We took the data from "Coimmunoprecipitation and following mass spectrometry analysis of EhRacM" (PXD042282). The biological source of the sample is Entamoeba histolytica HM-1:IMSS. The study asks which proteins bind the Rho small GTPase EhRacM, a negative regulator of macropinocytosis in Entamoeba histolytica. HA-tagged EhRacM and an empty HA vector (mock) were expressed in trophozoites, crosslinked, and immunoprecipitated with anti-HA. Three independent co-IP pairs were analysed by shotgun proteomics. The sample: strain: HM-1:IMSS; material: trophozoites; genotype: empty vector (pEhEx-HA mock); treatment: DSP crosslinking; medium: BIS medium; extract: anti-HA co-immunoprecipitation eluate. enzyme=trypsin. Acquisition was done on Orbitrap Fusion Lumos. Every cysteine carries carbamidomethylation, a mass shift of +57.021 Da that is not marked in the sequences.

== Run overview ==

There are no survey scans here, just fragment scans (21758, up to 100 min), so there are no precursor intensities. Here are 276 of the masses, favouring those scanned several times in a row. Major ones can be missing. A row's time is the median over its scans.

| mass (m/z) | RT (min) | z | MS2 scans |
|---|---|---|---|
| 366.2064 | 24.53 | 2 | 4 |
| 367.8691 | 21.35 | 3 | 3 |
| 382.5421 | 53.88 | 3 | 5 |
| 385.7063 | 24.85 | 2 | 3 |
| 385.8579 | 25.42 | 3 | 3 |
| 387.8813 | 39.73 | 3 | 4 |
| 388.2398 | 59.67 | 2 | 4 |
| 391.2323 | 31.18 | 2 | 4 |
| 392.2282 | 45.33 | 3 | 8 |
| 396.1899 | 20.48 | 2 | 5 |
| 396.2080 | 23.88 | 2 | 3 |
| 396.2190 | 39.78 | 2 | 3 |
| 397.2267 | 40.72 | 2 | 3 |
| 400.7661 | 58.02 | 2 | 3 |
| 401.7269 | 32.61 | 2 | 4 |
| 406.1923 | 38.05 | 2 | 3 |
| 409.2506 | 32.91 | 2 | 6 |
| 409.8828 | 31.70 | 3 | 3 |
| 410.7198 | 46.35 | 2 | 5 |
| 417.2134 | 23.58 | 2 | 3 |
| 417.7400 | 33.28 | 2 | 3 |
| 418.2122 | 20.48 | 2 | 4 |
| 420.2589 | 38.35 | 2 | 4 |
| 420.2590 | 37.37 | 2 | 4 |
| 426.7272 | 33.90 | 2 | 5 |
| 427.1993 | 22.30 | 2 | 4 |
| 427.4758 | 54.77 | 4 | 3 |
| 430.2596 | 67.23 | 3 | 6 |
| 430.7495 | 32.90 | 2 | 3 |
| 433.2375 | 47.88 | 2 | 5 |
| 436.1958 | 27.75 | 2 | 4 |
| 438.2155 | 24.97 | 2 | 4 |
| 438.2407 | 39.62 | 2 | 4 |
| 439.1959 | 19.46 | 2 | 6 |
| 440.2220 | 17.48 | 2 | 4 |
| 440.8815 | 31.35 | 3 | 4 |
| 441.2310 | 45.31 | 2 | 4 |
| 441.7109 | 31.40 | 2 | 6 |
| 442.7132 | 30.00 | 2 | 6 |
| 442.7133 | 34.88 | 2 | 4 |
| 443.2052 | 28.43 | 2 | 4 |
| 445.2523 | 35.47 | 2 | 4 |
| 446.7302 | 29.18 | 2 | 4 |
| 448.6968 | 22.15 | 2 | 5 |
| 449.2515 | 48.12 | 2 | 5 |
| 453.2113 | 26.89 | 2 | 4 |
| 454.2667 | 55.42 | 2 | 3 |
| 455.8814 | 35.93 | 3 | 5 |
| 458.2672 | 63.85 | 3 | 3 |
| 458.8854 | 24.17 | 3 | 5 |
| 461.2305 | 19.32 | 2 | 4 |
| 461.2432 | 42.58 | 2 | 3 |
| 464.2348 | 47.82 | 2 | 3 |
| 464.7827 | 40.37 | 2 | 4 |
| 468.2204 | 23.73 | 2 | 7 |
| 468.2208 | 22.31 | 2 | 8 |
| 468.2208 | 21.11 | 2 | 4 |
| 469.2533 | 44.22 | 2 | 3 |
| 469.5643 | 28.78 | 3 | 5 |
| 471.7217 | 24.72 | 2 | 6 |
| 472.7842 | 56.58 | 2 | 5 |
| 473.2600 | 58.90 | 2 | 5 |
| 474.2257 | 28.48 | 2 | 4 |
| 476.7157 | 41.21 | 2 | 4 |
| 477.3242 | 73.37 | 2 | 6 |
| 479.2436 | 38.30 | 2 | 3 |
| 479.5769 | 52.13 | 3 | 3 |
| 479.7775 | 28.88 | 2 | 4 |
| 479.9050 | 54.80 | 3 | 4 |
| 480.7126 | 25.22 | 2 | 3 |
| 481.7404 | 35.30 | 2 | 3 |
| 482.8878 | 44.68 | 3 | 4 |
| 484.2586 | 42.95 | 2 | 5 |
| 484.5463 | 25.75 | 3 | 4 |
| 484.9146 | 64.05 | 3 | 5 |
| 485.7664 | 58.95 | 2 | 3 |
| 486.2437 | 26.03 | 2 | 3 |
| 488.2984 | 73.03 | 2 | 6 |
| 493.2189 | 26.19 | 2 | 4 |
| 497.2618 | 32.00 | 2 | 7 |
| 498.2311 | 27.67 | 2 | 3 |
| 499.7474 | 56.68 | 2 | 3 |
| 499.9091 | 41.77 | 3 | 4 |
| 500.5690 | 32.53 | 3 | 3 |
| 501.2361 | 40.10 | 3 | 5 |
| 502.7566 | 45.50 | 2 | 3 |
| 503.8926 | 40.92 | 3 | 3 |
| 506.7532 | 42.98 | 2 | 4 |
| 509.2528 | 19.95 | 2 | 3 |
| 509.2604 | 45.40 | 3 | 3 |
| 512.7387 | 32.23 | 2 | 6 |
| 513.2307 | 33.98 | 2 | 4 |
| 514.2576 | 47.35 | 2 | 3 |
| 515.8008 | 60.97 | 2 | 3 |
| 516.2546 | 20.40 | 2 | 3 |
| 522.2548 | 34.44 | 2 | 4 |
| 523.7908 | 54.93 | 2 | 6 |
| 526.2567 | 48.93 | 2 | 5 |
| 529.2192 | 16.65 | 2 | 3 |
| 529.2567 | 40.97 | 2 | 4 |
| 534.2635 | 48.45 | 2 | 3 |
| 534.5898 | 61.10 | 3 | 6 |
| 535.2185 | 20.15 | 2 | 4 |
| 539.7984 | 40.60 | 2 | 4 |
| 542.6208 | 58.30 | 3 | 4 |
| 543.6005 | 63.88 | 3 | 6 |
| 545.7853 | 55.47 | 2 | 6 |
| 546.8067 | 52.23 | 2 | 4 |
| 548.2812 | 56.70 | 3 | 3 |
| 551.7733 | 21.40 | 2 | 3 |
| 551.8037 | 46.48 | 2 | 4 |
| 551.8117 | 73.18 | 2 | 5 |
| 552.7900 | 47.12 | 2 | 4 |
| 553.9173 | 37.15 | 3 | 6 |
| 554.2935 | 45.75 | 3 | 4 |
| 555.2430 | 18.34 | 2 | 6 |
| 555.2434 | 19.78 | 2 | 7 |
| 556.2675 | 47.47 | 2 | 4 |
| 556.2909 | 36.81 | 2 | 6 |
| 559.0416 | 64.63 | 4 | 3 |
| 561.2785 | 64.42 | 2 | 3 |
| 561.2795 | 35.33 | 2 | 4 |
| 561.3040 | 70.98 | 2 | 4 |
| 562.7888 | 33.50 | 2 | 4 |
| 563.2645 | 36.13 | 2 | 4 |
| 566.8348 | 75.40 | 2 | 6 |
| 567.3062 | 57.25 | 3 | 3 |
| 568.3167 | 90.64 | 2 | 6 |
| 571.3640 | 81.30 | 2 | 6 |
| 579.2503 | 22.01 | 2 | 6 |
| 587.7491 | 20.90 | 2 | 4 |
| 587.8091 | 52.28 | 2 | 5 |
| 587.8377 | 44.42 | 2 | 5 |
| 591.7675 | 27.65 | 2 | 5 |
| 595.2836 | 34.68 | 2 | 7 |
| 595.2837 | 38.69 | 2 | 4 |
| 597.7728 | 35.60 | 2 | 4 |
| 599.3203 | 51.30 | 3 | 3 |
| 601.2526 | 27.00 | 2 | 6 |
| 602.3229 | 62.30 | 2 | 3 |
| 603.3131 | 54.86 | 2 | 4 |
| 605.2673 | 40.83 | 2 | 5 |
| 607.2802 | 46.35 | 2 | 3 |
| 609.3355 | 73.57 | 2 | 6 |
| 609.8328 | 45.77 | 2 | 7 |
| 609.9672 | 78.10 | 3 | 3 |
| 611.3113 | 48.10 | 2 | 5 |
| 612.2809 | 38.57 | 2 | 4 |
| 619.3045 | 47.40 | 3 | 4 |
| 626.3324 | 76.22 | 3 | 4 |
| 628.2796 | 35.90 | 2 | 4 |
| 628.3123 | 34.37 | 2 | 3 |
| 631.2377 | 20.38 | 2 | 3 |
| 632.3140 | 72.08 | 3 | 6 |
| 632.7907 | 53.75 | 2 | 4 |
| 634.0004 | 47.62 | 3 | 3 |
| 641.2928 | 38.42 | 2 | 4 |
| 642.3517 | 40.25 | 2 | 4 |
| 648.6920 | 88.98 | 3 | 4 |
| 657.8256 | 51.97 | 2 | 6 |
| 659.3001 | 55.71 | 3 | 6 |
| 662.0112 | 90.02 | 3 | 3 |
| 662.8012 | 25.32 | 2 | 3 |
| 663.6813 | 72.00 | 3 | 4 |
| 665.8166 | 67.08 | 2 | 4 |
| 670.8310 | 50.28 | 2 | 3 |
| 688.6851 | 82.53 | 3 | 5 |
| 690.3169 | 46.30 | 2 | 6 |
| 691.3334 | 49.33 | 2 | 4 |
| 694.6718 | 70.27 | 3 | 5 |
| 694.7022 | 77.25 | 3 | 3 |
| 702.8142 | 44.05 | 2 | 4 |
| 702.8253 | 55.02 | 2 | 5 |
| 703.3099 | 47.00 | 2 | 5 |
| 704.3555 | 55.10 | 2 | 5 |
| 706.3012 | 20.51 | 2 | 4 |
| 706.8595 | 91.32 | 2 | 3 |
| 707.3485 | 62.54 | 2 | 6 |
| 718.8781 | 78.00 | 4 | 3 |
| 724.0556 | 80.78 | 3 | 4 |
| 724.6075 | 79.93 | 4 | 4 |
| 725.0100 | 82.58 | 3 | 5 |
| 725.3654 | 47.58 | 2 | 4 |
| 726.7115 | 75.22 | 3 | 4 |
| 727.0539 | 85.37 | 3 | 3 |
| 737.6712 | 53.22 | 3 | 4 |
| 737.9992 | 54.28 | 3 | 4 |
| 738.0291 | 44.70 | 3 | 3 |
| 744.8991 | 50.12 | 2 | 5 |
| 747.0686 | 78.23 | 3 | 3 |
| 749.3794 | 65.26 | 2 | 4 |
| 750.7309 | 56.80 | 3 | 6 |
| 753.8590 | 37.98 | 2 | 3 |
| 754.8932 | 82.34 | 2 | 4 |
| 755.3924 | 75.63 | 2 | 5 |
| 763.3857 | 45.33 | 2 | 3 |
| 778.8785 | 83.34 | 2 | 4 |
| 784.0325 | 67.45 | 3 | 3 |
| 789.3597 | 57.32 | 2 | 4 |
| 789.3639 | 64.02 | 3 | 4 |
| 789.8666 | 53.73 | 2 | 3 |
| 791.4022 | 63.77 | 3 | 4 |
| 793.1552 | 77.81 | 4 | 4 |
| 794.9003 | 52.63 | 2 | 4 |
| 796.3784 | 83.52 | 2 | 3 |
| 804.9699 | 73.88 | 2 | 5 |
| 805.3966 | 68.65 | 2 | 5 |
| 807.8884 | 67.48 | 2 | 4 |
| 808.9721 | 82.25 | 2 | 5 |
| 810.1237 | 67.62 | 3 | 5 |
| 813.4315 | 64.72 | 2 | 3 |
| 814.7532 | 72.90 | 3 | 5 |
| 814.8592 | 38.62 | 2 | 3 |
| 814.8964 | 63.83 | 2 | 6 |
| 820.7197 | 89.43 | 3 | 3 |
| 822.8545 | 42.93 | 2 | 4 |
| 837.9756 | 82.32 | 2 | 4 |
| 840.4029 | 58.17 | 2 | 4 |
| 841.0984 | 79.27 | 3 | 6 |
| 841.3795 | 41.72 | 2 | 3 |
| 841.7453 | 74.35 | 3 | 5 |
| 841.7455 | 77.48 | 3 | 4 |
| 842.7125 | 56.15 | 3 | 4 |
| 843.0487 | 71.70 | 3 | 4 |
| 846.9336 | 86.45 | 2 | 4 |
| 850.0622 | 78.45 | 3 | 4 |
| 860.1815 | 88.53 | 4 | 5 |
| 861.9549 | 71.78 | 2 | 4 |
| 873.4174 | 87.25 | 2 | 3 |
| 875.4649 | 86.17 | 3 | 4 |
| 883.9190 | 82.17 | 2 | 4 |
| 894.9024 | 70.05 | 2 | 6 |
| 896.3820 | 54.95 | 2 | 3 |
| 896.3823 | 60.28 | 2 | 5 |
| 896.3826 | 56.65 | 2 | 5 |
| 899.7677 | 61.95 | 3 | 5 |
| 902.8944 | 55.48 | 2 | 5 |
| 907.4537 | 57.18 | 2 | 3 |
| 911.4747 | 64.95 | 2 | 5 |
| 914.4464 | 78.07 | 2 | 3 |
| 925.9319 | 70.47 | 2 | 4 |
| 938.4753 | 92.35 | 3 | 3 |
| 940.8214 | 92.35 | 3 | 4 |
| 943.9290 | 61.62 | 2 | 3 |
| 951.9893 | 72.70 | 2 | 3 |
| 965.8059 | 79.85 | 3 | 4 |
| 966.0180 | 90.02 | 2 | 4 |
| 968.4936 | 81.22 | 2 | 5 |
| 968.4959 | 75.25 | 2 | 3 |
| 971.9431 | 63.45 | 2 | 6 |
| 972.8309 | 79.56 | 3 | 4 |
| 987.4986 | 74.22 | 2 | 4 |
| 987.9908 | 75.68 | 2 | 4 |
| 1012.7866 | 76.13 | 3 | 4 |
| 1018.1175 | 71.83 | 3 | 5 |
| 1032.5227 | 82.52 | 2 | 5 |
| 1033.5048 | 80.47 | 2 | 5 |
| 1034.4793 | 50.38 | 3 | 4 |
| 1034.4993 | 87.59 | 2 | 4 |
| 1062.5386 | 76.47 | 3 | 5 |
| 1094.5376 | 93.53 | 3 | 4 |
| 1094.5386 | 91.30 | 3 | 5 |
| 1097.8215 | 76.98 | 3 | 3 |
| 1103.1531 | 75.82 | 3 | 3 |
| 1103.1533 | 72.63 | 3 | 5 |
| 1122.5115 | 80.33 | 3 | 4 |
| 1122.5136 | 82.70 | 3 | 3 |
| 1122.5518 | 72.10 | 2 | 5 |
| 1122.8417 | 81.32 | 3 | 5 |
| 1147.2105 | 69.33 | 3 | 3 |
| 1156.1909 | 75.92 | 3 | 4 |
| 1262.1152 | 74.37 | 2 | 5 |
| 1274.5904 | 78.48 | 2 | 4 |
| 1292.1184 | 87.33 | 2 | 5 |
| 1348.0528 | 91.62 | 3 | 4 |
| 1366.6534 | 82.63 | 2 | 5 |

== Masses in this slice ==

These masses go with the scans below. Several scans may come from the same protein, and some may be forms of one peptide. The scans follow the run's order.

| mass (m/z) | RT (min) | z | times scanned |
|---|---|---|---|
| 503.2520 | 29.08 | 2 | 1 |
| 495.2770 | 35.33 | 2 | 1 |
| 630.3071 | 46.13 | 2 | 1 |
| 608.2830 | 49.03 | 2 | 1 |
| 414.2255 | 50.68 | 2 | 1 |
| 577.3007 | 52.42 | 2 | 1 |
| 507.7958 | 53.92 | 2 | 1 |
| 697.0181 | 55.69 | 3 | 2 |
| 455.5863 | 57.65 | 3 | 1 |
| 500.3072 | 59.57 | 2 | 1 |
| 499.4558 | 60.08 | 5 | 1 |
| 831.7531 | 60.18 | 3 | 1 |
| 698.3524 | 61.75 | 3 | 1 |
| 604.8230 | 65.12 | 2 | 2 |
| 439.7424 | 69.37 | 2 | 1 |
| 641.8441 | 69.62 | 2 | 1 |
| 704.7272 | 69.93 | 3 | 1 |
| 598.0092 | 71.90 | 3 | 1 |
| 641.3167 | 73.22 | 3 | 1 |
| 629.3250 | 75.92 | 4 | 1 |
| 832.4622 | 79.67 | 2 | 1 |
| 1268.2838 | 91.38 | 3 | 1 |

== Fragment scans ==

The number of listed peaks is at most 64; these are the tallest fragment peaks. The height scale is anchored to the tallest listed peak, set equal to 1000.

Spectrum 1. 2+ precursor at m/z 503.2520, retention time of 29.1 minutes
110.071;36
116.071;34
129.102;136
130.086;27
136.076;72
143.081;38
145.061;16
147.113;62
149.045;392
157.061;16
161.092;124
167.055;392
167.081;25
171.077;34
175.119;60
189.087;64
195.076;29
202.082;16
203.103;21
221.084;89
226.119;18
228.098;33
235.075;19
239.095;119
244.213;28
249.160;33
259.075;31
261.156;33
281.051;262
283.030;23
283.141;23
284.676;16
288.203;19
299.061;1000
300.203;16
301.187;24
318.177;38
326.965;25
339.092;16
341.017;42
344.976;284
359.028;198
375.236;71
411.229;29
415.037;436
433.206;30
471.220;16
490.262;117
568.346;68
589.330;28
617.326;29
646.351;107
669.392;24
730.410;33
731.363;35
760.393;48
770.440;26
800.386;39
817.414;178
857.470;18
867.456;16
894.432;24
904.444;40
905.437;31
Peptide call: TSGNGVDSLR [very strong, 99%]
Assigned peaks:
* 161.09 = a2
* 171.08 = b2-H2O
* 175.12 = y1
* 189.09 = b2
* 228.10 = b3-H2O
* 288.20 = y2
* 375.24 = y3
* 490.26 = y4
* 589.33 = y5
* 646.35 = y6
* 760.39 = y7
* 800.39 = y8-NH3
* 817.41 = y8
* 904.44 = y9

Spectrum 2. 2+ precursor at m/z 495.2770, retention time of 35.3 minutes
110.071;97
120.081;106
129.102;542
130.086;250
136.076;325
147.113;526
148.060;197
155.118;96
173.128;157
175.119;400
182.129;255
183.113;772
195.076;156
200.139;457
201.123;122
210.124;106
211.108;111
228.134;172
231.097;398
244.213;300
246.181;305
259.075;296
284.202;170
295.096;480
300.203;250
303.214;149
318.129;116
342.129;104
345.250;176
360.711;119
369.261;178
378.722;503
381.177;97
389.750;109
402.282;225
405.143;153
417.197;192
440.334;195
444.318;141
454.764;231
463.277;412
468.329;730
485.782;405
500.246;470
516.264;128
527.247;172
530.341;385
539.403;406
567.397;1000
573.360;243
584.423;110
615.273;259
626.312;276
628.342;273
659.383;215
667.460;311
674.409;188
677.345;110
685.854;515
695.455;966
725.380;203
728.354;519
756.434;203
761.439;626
Peptide call: RVIVVQM(ox)E [very strong, 99%]
Assigned peaks:
* 148.06 = y1
* 231.10 = y2-CH4SO
* 284.20 = b5^2
* 295.10 = y2
* 369.26 = b3
* 405.14 = y3-H2O
* 440.33 = a4
* 463.28 = parent-CH4SO^2
* 468.33 = b4
* 539.40 = a5
* 567.40 = b5
* 667.46 = a6
* 695.46 = b6

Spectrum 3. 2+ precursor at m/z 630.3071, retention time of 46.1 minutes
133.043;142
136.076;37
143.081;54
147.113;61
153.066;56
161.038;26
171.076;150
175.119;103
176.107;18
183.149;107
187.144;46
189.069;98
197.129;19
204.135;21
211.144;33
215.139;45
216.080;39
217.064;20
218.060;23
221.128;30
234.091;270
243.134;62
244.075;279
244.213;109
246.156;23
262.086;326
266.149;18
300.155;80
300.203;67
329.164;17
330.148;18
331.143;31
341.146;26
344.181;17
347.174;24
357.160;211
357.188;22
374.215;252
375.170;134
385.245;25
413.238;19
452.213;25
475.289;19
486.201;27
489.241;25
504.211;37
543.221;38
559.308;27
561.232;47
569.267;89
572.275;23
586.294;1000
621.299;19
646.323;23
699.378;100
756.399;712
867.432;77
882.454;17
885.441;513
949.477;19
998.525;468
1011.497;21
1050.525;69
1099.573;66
Peptide call: CTLEGIPDQAR [very strong, 99%]
Assigned peaks:
* 133.04 = a1
* 175.12 = y1
* 183.15 = IP-CO internal
* 187.14 = TL-CO internal
* 197.13 = TL-H2O internal
* 211.14 = IP internal
* 215.14 = TL internal
* 234.09 = a2
* 243.13 = LE internal
* 244.08 = b2-H2O
* 246.16 = y2
* 262.09 = b2
* 300.16 = LEG internal
* 341.15 = PDQ internal
* 344.18 = TLE internal
* 347.17 = a3
* 357.16 = b3-H2O
* 357.19 = y3-NH3
* 374.22 = y3
* 375.17 = b3
* 413.24 = LEGI internal
* 486.20 = b4-H2O
* 489.24 = y4
* 504.21 = b4
* 543.22 = b5-H2O
* 561.23 = b5
* 569.27 = y5-NH3
* 586.29 = y5
* 621.30 = parent-H2O^2
* 699.38 = y6
* 756.40 = y7
* 867.43 = y8-H2O
* 885.44 = y8
* 998.53 = y9
* 1099.57 = y10

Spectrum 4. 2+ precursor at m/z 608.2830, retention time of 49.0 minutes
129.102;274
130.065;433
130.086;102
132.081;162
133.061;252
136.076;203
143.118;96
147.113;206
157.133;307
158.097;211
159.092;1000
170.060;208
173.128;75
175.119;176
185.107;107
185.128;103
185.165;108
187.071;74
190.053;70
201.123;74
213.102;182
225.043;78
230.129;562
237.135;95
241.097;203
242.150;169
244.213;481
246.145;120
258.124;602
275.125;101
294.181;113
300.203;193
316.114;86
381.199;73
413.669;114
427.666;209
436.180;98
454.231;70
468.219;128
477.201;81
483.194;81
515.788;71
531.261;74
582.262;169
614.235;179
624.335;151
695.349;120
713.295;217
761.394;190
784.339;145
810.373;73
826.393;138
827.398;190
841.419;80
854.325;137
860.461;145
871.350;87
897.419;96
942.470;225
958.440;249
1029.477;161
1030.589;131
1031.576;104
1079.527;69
Peptide call: WAMNSGSHVIN [very strong, 99%]
Assigned peaks:
* 133.06 = y1
* 159.09 = immonium W
* 230.13 = a2
* 246.15 = y2
* 258.12 = b2
* 427.67 = b8-NH3^2
* 436.18 = b8^2
* 477.20 = b9-NH3^2
* 695.35 = y7-H2O
* 810.37 = y8-NH3
* 827.40 = y8
* 854.33 = b8-NH3
* 871.35 = b8
* 958.44 = y9
* 1029.48 = y10

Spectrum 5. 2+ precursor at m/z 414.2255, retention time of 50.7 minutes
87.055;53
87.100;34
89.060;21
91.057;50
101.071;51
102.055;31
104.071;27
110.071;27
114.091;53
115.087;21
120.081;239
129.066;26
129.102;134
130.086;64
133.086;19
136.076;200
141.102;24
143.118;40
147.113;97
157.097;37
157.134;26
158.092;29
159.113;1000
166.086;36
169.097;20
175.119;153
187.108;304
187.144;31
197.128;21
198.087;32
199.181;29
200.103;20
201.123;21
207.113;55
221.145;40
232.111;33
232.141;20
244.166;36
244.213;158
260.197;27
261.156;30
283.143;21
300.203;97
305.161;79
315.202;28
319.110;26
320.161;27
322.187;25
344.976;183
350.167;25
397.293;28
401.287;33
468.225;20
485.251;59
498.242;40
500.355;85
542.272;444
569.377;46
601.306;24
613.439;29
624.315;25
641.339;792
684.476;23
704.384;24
Peptide call: SVVGYFR [very strong, 99%]
Assigned peaks:
* 120.08 = immonium F
* 129.10 = VG-CO internal
* 136.08 = immonium Y
* 157.10 = VG internal
* 158.09 = y1-NH3
* 159.11 = a2
* 169.10 = b2-H2O
* 175.12 = y1
* 187.11 = b2
* 305.16 = y2-NH3
* 320.16 = VGY internal
* 322.19 = y2
* 468.23 = y3-NH3
* 485.25 = y3
* 542.27 = y4
* 624.32 = y5-NH3
* 641.34 = y5
Apparently also in the isolation window: GSAIVIIR [z=2] - y3 401.29, y4 500.36, y5 613.44, y6 684.48

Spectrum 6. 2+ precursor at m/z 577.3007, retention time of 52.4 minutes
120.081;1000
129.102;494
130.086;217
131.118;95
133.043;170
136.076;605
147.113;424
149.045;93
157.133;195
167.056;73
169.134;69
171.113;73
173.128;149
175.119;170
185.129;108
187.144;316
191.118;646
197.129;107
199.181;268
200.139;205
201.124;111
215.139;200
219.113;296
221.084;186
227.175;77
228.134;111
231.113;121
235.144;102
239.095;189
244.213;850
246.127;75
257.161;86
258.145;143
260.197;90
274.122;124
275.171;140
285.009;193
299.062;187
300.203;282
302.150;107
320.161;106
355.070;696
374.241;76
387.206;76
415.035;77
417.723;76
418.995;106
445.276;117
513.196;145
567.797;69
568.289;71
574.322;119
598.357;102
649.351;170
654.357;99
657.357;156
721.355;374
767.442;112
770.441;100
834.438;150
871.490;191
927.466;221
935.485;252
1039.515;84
Peptide call: AFTLM(ox)EAVQK [very strong, 99%]
Assigned peaks:
* 120.08 = immonium F
* 129.10 = y1-H2O
* 130.09 = y1-NH3
* 147.11 = y1
* 191.12 = a2
* 219.11 = b2
* 257.16 = y2-H2O
* 258.15 = y2-NH3
* 275.17 = y2
* 302.15 = b3-H2O
* 320.16 = b3
* 374.24 = y3
* 417.72 = y7^2
* 445.28 = y4
* 568.29 = parent-H2O^2
* 574.32 = y5
* 657.36 = y6-CH4SO
* 721.36 = y6
* 770.44 = y7-CH4SO
* 834.44 = y7
* 871.49 = y8-CH4SO
* 935.49 = y8

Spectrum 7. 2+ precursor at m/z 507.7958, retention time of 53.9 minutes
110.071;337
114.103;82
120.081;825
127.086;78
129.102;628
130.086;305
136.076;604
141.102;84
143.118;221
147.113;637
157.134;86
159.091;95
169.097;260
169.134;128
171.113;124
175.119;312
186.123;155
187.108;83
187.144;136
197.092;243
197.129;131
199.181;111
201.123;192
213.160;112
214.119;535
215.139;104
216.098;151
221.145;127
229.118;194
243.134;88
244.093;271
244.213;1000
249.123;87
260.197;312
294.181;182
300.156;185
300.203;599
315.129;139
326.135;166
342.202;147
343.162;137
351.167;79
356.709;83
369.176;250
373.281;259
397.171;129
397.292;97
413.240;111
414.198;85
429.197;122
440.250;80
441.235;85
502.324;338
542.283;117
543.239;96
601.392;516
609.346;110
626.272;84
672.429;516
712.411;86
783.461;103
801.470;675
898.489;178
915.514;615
Peptide call: VNEAVELLK [very strong, 99%]
Assigned peaks:
* 129.10 = y1-H2O
* 130.09 = y1-NH3
* 147.11 = y1
* 186.12 = a2
* 197.09 = b2-NH3
* 214.12 = b2
* 260.20 = y2
* 300.16 = EAV internal
* 315.13 = NEA internal
* 326.14 = b3-NH3
* 342.20 = VEL internal
* 343.16 = b3
* 373.28 = y3
* 397.17 = b4-NH3
* 413.24 = AVEL internal
* 414.20 = b4
* 429.20 = EAVE internal
* 502.32 = y4
* 601.39 = y5
* 672.43 = y6
* 783.46 = y7-H2O
* 801.47 = y7
* 898.49 = y8-NH3
* 915.51 = y8

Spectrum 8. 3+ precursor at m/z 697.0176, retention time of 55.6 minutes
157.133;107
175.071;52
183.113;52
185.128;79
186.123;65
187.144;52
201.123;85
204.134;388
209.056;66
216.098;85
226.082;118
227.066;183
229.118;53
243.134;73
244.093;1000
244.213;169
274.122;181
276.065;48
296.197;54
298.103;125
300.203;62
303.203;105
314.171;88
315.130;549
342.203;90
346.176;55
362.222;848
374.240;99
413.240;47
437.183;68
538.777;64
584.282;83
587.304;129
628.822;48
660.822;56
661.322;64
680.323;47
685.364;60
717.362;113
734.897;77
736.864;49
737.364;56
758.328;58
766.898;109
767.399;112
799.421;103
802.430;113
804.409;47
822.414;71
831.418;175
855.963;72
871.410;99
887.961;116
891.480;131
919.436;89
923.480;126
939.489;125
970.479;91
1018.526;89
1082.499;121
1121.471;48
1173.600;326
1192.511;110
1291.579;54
Peptide call: DQALEVLM(ox)PHHGELEAVGK [very strong, 99%]
Assigned peaks:
* 157.13 = AL-CO internal
* 185.13 = AL internal
* 186.12 = y2-H2O
* 201.12 = EV-CO internal
* 204.13 = y2
* 216.10 = a2
* 226.08 = b2-H2O
* 227.07 = b2-NH3
* 229.12 = EV internal
* 243.13 = LE internal
* 244.09 = b2
* 298.10 = b3-NH3
* 303.20 = y3
* 314.17 = ALE internal
* 315.13 = b3
* 342.20 = LEV internal
* 374.24 = y4
* 413.24 = ALEV internal
* 538.78 = y10^2
* 587.30 = y11^2
* 628.82 = y12-CH4SO^2
* 660.82 = y12^2
* 661.32 = y12^2 M+1
* 685.36 = y13-CH4SO^2
* 717.36 = y13^2
* 734.90 = y14-CH4SO^2
* 766.90 = y14^2
* 767.40 = y14^2 M+1
* 799.42 = y15-CH4SO^2
* 802.43 = y8
* 822.41 = y15-H2O^2
* 831.42 = y15^2
* 855.96 = y16-CH4SO^2
* 887.96 = y16^2
* 891.48 = y17-CH4SO^2
* 923.48 = y17^2
* 939.49 = y9
* 1173.60 = y11

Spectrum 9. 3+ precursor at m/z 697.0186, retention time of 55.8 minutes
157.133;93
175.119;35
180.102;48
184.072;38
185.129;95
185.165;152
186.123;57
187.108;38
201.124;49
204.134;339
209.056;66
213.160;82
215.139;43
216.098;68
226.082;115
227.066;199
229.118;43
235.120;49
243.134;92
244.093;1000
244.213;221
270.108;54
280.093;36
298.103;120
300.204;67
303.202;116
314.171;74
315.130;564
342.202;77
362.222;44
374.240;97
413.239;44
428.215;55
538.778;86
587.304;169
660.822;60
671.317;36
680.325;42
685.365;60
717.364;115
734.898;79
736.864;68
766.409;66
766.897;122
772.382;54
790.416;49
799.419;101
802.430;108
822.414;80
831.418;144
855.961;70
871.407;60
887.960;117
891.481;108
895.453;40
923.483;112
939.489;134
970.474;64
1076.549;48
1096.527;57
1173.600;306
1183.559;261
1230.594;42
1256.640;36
Same precursor as scan 8 and at about the same time. Shared peaks include that scan's y11, y11^2, y12^2, y13^2, y14^2, y15^2, y16^2 and y17^2.
Peptide call: DQALEVLM(ox)PHHGELEAVGK [very strong, 99%]
Assigned peaks:
* 157.13 = AL-CO internal
* 185.13 = AL internal
* 185.17 = VL-CO internal
* 186.12 = y2-H2O
* 187.11 = y2-NH3
* 201.12 = EV-CO internal
* 204.13 = y2
* 213.16 = VL internal
* 215.14 = LE-CO internal
* 216.10 = a2
* 226.08 = b2-H2O
* 227.07 = b2-NH3
* 229.12 = EV internal
* 235.12 = PH internal
* 243.13 = LE internal
* 244.09 = b2
* 298.10 = b3-NH3
* 303.20 = y3
* 314.17 = ALE internal
* 315.13 = b3
* 342.20 = LEV internal
* 374.24 = y4
* 413.24 = ALEV internal
* 428.22 = b4
* 538.78 = y10^2
* 587.30 = y11^2
* 660.82 = y12^2
* 685.37 = y13-CH4SO^2
* 717.36 = y13^2
* 734.90 = y14-CH4SO^2
* 766.90 = y14^2
* 799.42 = y15-CH4SO^2
* 802.43 = y8
* 822.41 = y15-H2O^2
* 831.42 = y15^2
* 855.96 = y16-CH4SO^2
* 887.96 = y16^2
* 891.48 = y17-CH4SO^2
* 923.48 = y17^2
* 939.49 = y9
* 1076.55 = y10
* 1173.60 = y11
* 1256.64 = y12-CH4SO

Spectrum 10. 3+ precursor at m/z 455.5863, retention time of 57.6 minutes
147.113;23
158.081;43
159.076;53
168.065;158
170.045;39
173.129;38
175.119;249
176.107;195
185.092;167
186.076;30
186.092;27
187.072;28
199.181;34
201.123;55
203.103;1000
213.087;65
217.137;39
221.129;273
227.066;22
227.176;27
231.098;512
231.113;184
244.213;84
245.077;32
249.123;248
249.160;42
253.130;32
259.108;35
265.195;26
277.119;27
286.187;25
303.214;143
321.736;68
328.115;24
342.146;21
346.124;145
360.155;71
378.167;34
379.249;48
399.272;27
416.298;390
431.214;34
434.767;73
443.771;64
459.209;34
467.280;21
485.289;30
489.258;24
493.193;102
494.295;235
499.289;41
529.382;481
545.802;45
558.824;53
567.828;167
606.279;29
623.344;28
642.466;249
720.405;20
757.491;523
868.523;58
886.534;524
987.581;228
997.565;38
Peptide call: TEFTEDIILKR [very strong, 99%]
Assigned peaks:
* 175.12 = y1
* 199.18 = II-CO internal
* 203.10 = a2
* 213.09 = b2-H2O
* 221.13 = FT-CO internal
* 227.07 = ED-H2O internal
* 227.18 = II internal
* 231.10 = b2
* 231.11 = FT-H2O internal
* 245.08 = ED internal
* 249.12 = FT internal
* 259.11 = EF-H2O internal
* 265.20 = y4^2
* 277.12 = EF internal
* 286.19 = y2-NH3
* 303.21 = y2
* 321.74 = y5^2
* 328.12 = TED-H2O internal
* 346.12 = TED internal
* 360.16 = b3-H2O
* 378.17 = b3
* 379.25 = y6^2
* 399.27 = y3-NH3
* 416.30 = y3
* 434.77 = y7-H2O^2
* 443.77 = y7^2
* 459.21 = TEDI internal
* 485.29 = y8-H2O^2
* 493.19 = FTED internal
* 494.30 = y8^2
* 529.38 = y4
* 558.82 = y9-H2O^2
* 567.83 = y9^2
* 623.34 = y10-H2O^2
* 642.47 = y5
* 757.49 = y6
* 868.52 = y7-H2O
* 886.53 = y7
* 987.58 = y8

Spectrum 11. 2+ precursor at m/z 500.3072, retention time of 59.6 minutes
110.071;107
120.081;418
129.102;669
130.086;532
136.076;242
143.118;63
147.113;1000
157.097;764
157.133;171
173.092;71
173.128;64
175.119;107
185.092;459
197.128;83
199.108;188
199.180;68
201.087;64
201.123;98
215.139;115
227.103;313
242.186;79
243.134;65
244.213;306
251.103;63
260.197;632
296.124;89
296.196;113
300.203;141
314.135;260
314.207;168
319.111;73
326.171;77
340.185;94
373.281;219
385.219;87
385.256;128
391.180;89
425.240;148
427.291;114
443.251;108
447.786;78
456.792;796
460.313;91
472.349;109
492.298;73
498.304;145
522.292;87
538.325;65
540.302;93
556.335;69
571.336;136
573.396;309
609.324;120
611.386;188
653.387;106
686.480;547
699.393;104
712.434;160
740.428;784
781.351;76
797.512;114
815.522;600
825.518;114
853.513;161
Peptide call: SPELTVIIK [very strong, 99%]
Assigned peaks:
* 129.10 = y1-H2O
* 130.09 = y1-NH3
* 147.11 = y1
* 157.10 = a2
* 173.13 = TV-CO internal
* 185.09 = b2
* 197.13 = LT-H2O internal
* 199.11 = PE-CO internal
* 201.12 = TV internal
* 215.14 = LT internal
* 227.10 = PE internal
* 242.19 = y2-H2O
* 243.13 = EL internal
* 260.20 = y2
* 296.12 = b3-H2O
* 296.20 = LTV-H2O internal
* 314.14 = b3
* 314.21 = LTV internal
* 340.19 = PEL internal
* 373.28 = y3
* 427.29 = LTVI internal
* 443.25 = ELTV internal
* 447.79 = y8-H2O^2
* 456.79 = y8^2
* 472.35 = y4
* 540.30 = PELTV internal
* 573.40 = y5
* 609.32 = b6-H2O
* 653.39 = PELTVI internal
* 686.48 = y6
* 797.51 = y7-H2O
* 815.52 = y7

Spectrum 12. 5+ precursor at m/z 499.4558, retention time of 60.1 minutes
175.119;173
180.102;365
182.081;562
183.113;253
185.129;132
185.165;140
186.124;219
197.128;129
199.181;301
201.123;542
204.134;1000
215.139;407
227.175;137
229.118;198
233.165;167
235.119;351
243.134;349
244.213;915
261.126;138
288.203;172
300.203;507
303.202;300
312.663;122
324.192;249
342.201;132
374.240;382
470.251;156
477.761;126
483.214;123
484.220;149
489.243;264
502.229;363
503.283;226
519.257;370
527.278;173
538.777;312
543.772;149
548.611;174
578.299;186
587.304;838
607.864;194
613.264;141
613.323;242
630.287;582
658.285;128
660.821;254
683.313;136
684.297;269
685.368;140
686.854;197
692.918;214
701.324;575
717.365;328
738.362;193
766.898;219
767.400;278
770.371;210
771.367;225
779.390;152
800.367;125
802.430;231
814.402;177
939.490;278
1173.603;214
Against scan 9, the neutral mass is about 404.21 Da heavier. Recurring here: scan 9's y2, y3, y4, y8, y9, y10^2, y13^2 and y14^2.
Peptide call: EFKDQALEVLM(ox)PHHGELEAVGK [very strong, 99%]
Assigned peaks:
* 186.12 = y2-H2O
* 204.13 = y2
* 303.20 = y3
* 324.19 = LEV-H2O internal
* 342.20 = LEV internal
* 374.24 = y4
* 470.25 = y9^2
* 502.23 = b4-H2O
* 503.28 = y5
* 519.26 = FKDQ internal
* 538.78 = y10^2
* 630.29 = b5-H2O
* 685.37 = y13-CH4SO^2
* 701.32 = b6-H2O
* 717.37 = y13^2
* 766.90 = y14^2
* 767.40 = y14^2 M+1
* 802.43 = y8
* 814.40 = b7-H2O
* 939.49 = y9

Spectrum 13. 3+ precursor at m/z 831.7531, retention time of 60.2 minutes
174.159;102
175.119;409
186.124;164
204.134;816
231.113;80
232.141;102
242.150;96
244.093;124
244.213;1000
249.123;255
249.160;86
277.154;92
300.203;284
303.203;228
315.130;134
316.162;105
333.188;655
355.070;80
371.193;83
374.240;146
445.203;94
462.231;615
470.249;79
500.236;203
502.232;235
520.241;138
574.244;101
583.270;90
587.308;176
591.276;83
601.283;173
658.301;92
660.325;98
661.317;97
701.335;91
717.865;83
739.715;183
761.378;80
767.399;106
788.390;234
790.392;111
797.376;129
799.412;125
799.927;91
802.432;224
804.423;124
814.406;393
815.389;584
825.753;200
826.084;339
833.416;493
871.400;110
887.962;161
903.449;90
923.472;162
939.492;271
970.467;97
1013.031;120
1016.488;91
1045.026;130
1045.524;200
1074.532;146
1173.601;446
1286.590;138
The same neutral mass as scan 12, in a different charge state and at about the same time. Recurring here: scan 12's y2, y3, y4, y8, y9 and y9^2.
Peptide call: EFKDQALEVLM(ox)PHHGELEAVGK [strong, 90%]
Assigned peaks:
* 186.12 = y2-H2O
* 204.13 = y2
* 249.12 = a2
* 303.20 = y3
* 315.13 = DQA internal
* 374.24 = y4
* 470.25 = y9^2
* 502.23 = b4-H2O
* 520.24 = b4
* 587.31 = b10^2
* 739.72 = y20^3
* 802.43 = y8
* 814.41 = b7-H2O
* 815.39 = b7-NH3
* 825.75 = parent-H2O^3
* 826.08 = parent-NH3^3
* 887.96 = y16^2
* 923.47 = y17^2
* 939.49 = y9
* 1045.03 = y19^2
* 1045.52 = y19^2 M+1

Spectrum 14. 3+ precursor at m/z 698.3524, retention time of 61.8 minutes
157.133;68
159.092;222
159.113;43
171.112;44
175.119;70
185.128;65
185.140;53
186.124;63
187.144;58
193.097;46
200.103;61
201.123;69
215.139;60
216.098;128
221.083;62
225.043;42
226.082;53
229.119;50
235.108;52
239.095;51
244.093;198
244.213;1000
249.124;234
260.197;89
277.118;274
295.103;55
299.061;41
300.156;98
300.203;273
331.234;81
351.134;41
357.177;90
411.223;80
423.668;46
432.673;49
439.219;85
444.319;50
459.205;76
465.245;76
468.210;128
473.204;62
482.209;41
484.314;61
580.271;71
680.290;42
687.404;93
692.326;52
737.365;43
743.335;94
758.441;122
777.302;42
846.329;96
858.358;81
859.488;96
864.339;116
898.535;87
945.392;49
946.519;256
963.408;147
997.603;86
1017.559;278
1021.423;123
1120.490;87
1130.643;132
Peptide call: NEEKEM(ox)SVIASTANELALK [very strong, 99%]
Assigned peaks:
* 216.10 = a2
* 226.08 = b2-H2O
* 244.09 = b2
* 260.20 = y2
* 331.23 = y3
* 357.18 = NEL internal
* 423.67 = b7-H2O^2
* 432.67 = b7^2
* 444.32 = y4
* 473.20 = b8-H2O^2
* 482.21 = b8^2
* 687.40 = y6
* 758.44 = y7
* 777.30 = b6
* 846.33 = b7-H2O
* 859.49 = y8
* 864.34 = b7
* 945.39 = b8-H2O
* 946.52 = y9
* 963.41 = b8
* 1017.56 = y10
* 1130.64 = y11

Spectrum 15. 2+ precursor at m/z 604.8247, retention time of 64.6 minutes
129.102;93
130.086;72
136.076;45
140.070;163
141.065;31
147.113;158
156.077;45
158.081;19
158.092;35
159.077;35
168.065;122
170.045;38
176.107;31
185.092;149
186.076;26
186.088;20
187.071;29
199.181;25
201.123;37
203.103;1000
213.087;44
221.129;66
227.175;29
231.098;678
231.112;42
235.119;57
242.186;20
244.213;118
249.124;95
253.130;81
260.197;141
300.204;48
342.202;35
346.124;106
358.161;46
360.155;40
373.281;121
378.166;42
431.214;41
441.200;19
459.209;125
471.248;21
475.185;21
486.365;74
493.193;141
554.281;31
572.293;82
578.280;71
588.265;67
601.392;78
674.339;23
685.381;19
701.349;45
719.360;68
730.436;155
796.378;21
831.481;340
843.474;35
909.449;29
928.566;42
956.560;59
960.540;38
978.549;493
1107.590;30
Against scan 10, this peptide measures about 156.10 Da lighter. The peaks in common include scan 10's b2 and b3. Moved by the same mass: that scan's y2 to 147.11 (y1 here), y3 to 260.20 (y2 here), y4 to 373.28 (y3 here), y5 to 486.37 (y4 here), y6 to 601.39 (y5 here).
Peptide call: TEFTEDIILK [very strong, 99%]
Assigned peaks:
* 129.10 = y1-H2O
* 130.09 = y1-NH3
* 147.11 = y1
* 199.18 = II-CO internal
* 203.10 = a2
* 213.09 = b2-H2O
* 221.13 = FT-CO internal
* 227.18 = II internal
* 231.10 = b2
* 231.11 = FT-H2O internal
* 242.19 = y2-H2O
* 249.12 = FT internal
* 260.20 = y2
* 342.20 = DII internal
* 346.12 = TED internal
* 358.16 = EDI internal
* 360.16 = b3-H2O
* 373.28 = y3
* 378.17 = b3
* 459.21 = TEDI internal
* 471.25 = EDII internal
* 486.37 = y4
* 493.19 = FTED internal
* 601.39 = y5
* 730.44 = y6
* 831.48 = y7
* 960.54 = y8-H2O
* 978.55 = y8
* 1107.59 = y9

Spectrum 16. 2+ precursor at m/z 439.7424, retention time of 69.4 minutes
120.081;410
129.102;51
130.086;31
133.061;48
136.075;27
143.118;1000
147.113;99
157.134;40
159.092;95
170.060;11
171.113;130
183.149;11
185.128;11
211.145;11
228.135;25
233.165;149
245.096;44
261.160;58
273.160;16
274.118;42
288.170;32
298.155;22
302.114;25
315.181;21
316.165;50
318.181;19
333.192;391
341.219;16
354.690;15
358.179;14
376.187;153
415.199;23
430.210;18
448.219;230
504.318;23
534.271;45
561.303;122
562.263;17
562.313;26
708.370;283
Peptide call: GIFIDWK [very strong, 99%]
Assigned peaks:
* 120.08 = immonium F
* 129.10 = y1-H2O
* 130.09 = y1-NH3
* 143.12 = a2
* 147.11 = y1
* 159.09 = immonium W
* 171.11 = b2
* 233.17 = IF-CO internal
* 261.16 = IF internal
* 274.12 = DW-CO internal
* 302.11 = DW internal
* 315.18 = y2-H2O
* 316.17 = y2-NH3
* 318.18 = b3
* 333.19 = y2
* 354.69 = y5^2
* 376.19 = FID internal
* 415.20 = IDW internal
* 430.21 = y3-H2O
* 448.22 = y3
* 561.30 = y4
* 562.26 = FIDW internal
* 708.37 = y5

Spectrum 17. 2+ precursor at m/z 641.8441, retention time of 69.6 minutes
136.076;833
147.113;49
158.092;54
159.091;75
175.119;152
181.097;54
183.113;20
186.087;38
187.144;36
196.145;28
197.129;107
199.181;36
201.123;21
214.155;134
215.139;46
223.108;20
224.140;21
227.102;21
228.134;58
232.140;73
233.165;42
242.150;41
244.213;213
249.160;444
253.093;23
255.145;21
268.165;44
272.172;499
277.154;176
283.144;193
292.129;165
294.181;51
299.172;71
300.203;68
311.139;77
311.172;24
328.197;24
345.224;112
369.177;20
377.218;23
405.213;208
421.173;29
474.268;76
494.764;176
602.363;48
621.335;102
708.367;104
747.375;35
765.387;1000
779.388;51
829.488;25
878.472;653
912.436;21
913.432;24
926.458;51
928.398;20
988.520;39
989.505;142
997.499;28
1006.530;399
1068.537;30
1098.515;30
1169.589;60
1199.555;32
Peptide call: LYQIGSFELGR [very strong, 99%]
Assigned peaks:
* 136.08 = immonium Y
* 158.09 = y1-NH3
* 175.12 = y1
* 214.16 = QI-CO internal
* 232.14 = y2
* 242.15 = QI internal
* 249.16 = a2
* 277.15 = b2
* 292.13 = YQ internal
* 299.17 = QIG internal
* 311.17 = y5^2
* 328.20 = y3-NH3
* 345.22 = y3
* 377.22 = a3
* 405.21 = b3
* 421.17 = GSFE internal
* 474.27 = y4
* 494.76 = y9-H2O^2
* 621.34 = y5
* 708.37 = y6
* 747.38 = y7-H2O
* 765.39 = y7
* 878.47 = y8
* 988.52 = y9-H2O
* 989.51 = y9-NH3
* 1006.53 = y9
* 1169.59 = y10
Apparently also in the isolation window: LTAAFGGLEEFK [z=2] - y1 147.11, b2 215.14, y2 294.18, y7 779.39, y8 926.46, y9 997.50, y10 1068.54

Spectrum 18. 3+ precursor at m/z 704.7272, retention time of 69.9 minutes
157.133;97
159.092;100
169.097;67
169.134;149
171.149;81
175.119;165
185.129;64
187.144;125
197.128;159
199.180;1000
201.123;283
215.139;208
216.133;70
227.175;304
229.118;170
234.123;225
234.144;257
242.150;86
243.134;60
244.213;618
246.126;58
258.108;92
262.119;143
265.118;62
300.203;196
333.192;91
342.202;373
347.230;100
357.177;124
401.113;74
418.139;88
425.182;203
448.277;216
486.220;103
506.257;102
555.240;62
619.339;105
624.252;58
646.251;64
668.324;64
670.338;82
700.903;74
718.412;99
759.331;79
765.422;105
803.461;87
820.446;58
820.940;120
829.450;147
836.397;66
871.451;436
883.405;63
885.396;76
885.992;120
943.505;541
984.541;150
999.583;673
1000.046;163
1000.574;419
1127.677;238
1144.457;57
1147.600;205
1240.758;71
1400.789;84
Peptide call: ILDIQECIKPVANAVTLSK [very strong, 99%]
Assigned peaks:
* 169.13 = PV-CO internal
* 187.14 = TL-CO internal
* 197.13 = PV internal
* 199.18 = a2
* 201.12 = VT internal
* 215.14 = TL internal
* 216.13 = y2-H2O
* 227.18 = b2
* 229.12 = LD internal
* 234.14 = y2
* 242.15 = IQ internal
* 258.11 = QE internal
* 342.20 = b3
* 347.23 = y3
* 357.18 = DIQ internal
* 418.14 = QEC internal
* 448.28 = y4
* 486.22 = DIQE internal
* 700.90 = y13^2
* 765.42 = y14^2
* 803.46 = y8
* 820.45 = y15-H2O^2
* 820.94 = y15-NH3^2
* 829.45 = y15^2
* 885.99 = y16^2
* 943.51 = y17^2
* 999.58 = y10
* 1000.05 = y18^2
* 1127.68 = y11
* 1240.76 = y12
* 1400.79 = y13

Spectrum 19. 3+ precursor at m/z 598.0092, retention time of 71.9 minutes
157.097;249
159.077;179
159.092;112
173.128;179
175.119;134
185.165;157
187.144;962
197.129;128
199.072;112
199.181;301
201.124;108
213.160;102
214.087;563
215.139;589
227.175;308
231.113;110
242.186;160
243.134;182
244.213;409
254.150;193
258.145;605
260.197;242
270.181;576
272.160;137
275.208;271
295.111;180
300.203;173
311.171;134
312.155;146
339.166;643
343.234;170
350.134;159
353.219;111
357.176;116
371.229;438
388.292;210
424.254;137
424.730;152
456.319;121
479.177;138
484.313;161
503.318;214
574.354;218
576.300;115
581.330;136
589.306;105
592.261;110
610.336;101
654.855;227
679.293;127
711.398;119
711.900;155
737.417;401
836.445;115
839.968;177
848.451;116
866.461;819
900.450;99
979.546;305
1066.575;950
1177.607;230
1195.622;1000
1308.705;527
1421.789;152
Peptide call: ITGVLLESIEYADLKK [very strong, 99%]
Assigned peaks:
* 157.10 = GV internal
* 159.08 = TG internal
* 173.13 = SI-CO internal
* 185.17 = VL-CO internal
* 187.14 = a2
* 197.13 = b2-H2O
* 199.18 = LL-CO internal
* 201.12 = SI internal
* 213.16 = VL internal
* 215.14 = b2
* 227.18 = LL internal
* 242.19 = LK internal
* 243.13 = LE internal
* 254.15 = b3-H2O
* 258.15 = TGV internal
* 270.18 = GVL internal
* 272.16 = b3
* 275.21 = y2
* 343.23 = a4
* 350.13 = YAD internal
* 353.22 = b4-H2O
* 371.23 = b4
* 388.29 = y3
* 424.73 = y7-H2O^2
* 456.32 = a5
* 479.18 = EYAD internal
* 484.31 = b5
* 503.32 = y4
* 574.35 = y5
* 589.31 = y10-H2O^2
* 654.86 = y11^2
* 711.40 = y12^2
* 711.90 = y12^2 M+1
* 737.42 = y6
* 839.97 = y15^2
* 848.45 = y7-H2O
* 866.46 = y7
* 979.55 = y8
* 1066.58 = y9
* 1177.61 = y10-H2O
* 1195.62 = y10
* 1308.71 = y11
* 1421.79 = y12

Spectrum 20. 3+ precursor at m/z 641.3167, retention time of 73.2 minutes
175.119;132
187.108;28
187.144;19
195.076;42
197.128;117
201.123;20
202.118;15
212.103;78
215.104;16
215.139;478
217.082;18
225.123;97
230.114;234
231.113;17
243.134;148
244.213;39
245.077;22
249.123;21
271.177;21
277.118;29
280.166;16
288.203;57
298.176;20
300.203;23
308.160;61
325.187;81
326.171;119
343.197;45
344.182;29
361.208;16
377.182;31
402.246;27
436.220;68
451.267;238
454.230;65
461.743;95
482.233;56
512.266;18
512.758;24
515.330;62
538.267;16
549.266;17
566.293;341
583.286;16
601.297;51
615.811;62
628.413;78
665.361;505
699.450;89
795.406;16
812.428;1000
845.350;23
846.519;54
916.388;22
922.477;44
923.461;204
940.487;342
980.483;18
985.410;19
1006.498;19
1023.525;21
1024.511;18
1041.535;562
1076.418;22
Peptide call: DELKDDEACFALINLR [strong, 90%]
Assigned peaks:
* 175.12 = y1
* 217.08 = a2
* 245.08 = b2
* 271.18 = y2-NH3
* 288.20 = y2
* 402.25 = y3
* 515.33 = y4
* 628.41 = y5
* 699.45 = y6
* 845.35 = b7
* 846.52 = y7
* 916.39 = b8
* 1076.42 = b9

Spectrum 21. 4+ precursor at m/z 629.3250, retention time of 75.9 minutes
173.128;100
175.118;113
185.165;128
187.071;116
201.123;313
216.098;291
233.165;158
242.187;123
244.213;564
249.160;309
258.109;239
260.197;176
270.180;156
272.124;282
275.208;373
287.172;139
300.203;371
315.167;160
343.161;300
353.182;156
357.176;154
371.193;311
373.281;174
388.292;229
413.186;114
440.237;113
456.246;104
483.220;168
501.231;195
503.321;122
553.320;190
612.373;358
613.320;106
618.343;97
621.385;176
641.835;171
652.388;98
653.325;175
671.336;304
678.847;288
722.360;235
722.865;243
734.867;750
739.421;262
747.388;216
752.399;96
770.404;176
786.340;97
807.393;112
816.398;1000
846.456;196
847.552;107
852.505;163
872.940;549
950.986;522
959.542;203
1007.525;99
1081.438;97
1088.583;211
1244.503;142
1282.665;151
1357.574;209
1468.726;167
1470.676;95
Peptide call: SAGVDAIGVLYGEGHELVEDDIKK [very strong, 99%]
Assigned peaks:
* 187.07 = DA internal
* 216.10 = b3
* 242.19 = IK internal
* 270.18 = IGV internal
* 272.12 = GVD internal
* 275.21 = y2
* 287.17 = a4
* 315.17 = b4
* 343.16 = AGVD internal
* 357.18 = DAIG internal
* 388.29 = y3
* 483.22 = b6-H2O
* 501.23 = b6
* 503.32 = y4
* 613.32 = y10^2
* 618.34 = y5
* 641.84 = y11^2
* 653.33 = b8-H2O
* 671.34 = b8
* 734.87 = y13^2
* 747.39 = y6
* 752.40 = b9-H2O
* 770.40 = b9
* 807.39 = y14-H2O^2
* 816.40 = y14^2
* 846.46 = y7
* 872.94 = y15^2
* 950.99 = y17^2
* 959.54 = y8
* 1007.53 = y18^2
* 1088.58 = y9
* 1282.67 = y11
* 1468.73 = y13

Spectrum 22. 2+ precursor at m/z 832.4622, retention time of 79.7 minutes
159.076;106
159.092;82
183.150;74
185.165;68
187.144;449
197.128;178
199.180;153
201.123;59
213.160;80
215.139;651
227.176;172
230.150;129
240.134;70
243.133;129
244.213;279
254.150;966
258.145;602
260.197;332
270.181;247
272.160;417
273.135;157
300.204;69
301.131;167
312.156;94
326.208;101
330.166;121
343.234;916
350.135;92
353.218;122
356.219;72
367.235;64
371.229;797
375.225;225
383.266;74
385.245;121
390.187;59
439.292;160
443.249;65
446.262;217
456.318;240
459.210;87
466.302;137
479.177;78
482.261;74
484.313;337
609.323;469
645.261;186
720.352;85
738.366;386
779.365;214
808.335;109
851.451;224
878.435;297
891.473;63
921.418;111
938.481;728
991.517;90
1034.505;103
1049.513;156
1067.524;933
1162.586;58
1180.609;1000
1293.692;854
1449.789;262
Against scan 19, this peptide measures about 128.10 Da lighter. Recurring here: that scan's b2, b3, b4 and b5. Moved by the same mass: that scan's y3 to 260.20 (y2 here), y4 to 375.23 (y3 here), y5 to 446.26 (y4 here), y6 to 609.32 (y5 here), y7 to 738.37 (y6 here).
Peptide call: ITGVLLESIEYADLK [very strong, 99%]
Assigned peaks:
* 159.08 = TG internal
* 185.17 = VL-CO internal
* 187.14 = a2
* 197.13 = b2-H2O
* 199.18 = LL-CO internal
* 201.12 = SI internal
* 213.16 = VL internal
* 215.14 = b2
* 227.18 = LL internal
* 240.13 = TGV-H2O internal
* 243.13 = LE internal
* 254.15 = b3-H2O
* 258.15 = TGV internal
* 260.20 = y2
* 270.18 = GVL internal
* 272.16 = b3
* 312.16 = LES-H2O internal
* 330.17 = LES internal
* 343.23 = a4
* 350.14 = YAD internal
* 353.22 = b4-H2O
* 356.22 = LLE internal
* 371.23 = b4
* 375.23 = y3
* 383.27 = GVLL internal
* 443.25 = LLES internal
* 446.26 = y4
* 456.32 = a5
* 459.21 = ESIE internal
* 466.30 = b5-H2O
* 479.18 = EYAD internal
* 484.31 = b5
* 609.32 = y5
* 720.35 = y6-H2O
* 738.37 = y6
* 851.45 = y7
* 938.48 = y8
* 1049.51 = y9-H2O
* 1067.52 = y9
* 1180.61 = y10
* 1293.69 = y11
* 1449.79 = y13

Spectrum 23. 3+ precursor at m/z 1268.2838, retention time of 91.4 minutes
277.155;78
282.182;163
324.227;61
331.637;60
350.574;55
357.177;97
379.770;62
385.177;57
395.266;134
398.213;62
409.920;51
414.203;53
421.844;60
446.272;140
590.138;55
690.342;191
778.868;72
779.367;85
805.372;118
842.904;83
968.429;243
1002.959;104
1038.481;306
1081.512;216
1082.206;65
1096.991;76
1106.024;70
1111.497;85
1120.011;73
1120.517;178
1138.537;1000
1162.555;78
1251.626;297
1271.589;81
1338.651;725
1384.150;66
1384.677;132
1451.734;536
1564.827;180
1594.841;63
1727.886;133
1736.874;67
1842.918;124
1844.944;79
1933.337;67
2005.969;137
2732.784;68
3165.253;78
Peptide call: APIINEDM(ox)KNELGDQLYDYILSLGLYDEDLTGR [very strong, 99%]
Assigned peaks:
* 277.16 = LY internal
* 282.18 = b3
* 324.23 = PII internal
* 357.18 = INE internal
* 395.27 = b4
* 446.27 = y4
* 690.34 = y6
* 778.87 = b14^2
* 779.37 = b14^2 M+1
* 805.37 = y7
* 842.90 = b15^2
* 968.43 = y8
* 1038.48 = b18^2
* 1081.51 = y9
* 1111.50 = b19-NH3^2
* 1120.01 = b19^2
* 1120.52 = y10-H2O
* 1138.54 = y10
* 1251.63 = y11
* 1271.59 = b11
* 1338.65 = y12
* 1384.68 = b12
* 1451.73 = y13
* 1564.83 = y14
* 1727.89 = y15
* 1842.92 = y16
* 2005.97 = y17

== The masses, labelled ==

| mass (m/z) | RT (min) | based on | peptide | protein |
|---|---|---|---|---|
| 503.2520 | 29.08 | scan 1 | TSGNGVDSLR | ADF-H domain-containing protein (C4LYM3) |
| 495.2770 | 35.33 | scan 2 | RVIVVQM(ox)E | TLDc domain-containing protein (C4M2R9) |
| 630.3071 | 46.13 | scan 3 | CTLEGIPDQAR | ADF-H domain-containing protein (C4LYM3) |
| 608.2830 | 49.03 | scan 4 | WAMNSGSHVIN | ADF-H domain-containing protein (C4LYM3) |
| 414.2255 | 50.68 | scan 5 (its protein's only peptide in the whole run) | SVVGYFR | GPI transamidase component PIG-S (C4M0A5) (rests on one peptide) |
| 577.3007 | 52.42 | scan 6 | AFTLM(ox)EAVQK | TLDc domain-containing protein (C4M2R9) |
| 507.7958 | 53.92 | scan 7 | VNEAVELLK | TLDc domain-containing protein (C4M2R9) |
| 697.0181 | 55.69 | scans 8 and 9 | DQALEVLM(ox)PHHGELEAVGK | ADF-H domain-containing protein (C4LYM3) |
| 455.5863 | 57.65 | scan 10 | TEFTEDIILKR | ADF-H domain-containing protein (C4LYM3) |
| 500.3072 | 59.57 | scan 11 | SPELTVIIK | Polyadenylate-binding protein, putative (C4M6Y2) |
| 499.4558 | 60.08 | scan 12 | EFKDQALEVLM(ox)PHHGELEAVGK | ADF-H domain-containing protein (C4LYM3) |
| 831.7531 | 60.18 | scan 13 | EFKDQALEVLM(ox)PHHGELEAVGK | ADF-H domain-containing protein (C4LYM3) |
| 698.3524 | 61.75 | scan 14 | NEEKEM(ox)SVIASTANELALK | TLDc domain-containing protein (C4M2R9) |
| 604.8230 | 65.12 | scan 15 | TEFTEDIILK | ADF-H domain-containing protein (C4LYM3) |
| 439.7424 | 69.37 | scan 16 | GIFIDWK | ADF-H domain-containing protein (C4LYM3) |
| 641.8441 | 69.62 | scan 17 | LYQIGSFELGR | TLDc domain-containing protein (C4M2R9) |
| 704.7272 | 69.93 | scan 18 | ILDIQECIKPVANAVTLSK | TLDc domain-containing protein (C4M2R9) |
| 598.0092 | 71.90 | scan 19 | ITGVLLESIEYADLKK | Polyadenylate-binding protein, putative (C4M6Y2) |
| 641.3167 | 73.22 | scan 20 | DELKDDEACFALINLR | ADF-H domain-containing protein (C4LYM3) |
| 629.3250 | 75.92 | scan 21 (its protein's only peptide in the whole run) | SAGVDAIGVLYGEGHELVEDDIKK | Haloacid dehalogenase-like hydrolase domain-containing protein (C4M4V1) (rests on one peptide) |
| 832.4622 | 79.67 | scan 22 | ITGVLLESIEYADLK | Polyadenylate-binding protein, putative (C4M6Y2) |
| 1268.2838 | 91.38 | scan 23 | APIINEDM(ox)KNELGDQLYDYILSLGLYDEDLTGR | Polyadenylate-binding protein, putative (C4M6Y2) |

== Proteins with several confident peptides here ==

- Scans 1, 3, 4, 8, 9, 10, 12, 13, 15, 16 and 20: 9 peptides of ADF-H domain-containing protein (EHI_118750, C4LYM3). These scans cover residues 35-78 and 92-135 of its 135 residues.
- Scans 2, 6, 7, 14, 17 and 18: 6 peptides of TLDc domain-containing protein (EHI_161020, C4M2R9). These scans cover residues 79-87, 89-117, 152-170, 334-344 and 387-394 of its 394 residues.
- Scans 11, 19, 22 and 23: 4 peptides of Polyadenylate-binding protein, putative (EHI_033250, C4M6Y2). These scans cover residues 441-489 and 495-503 of its 514 residues.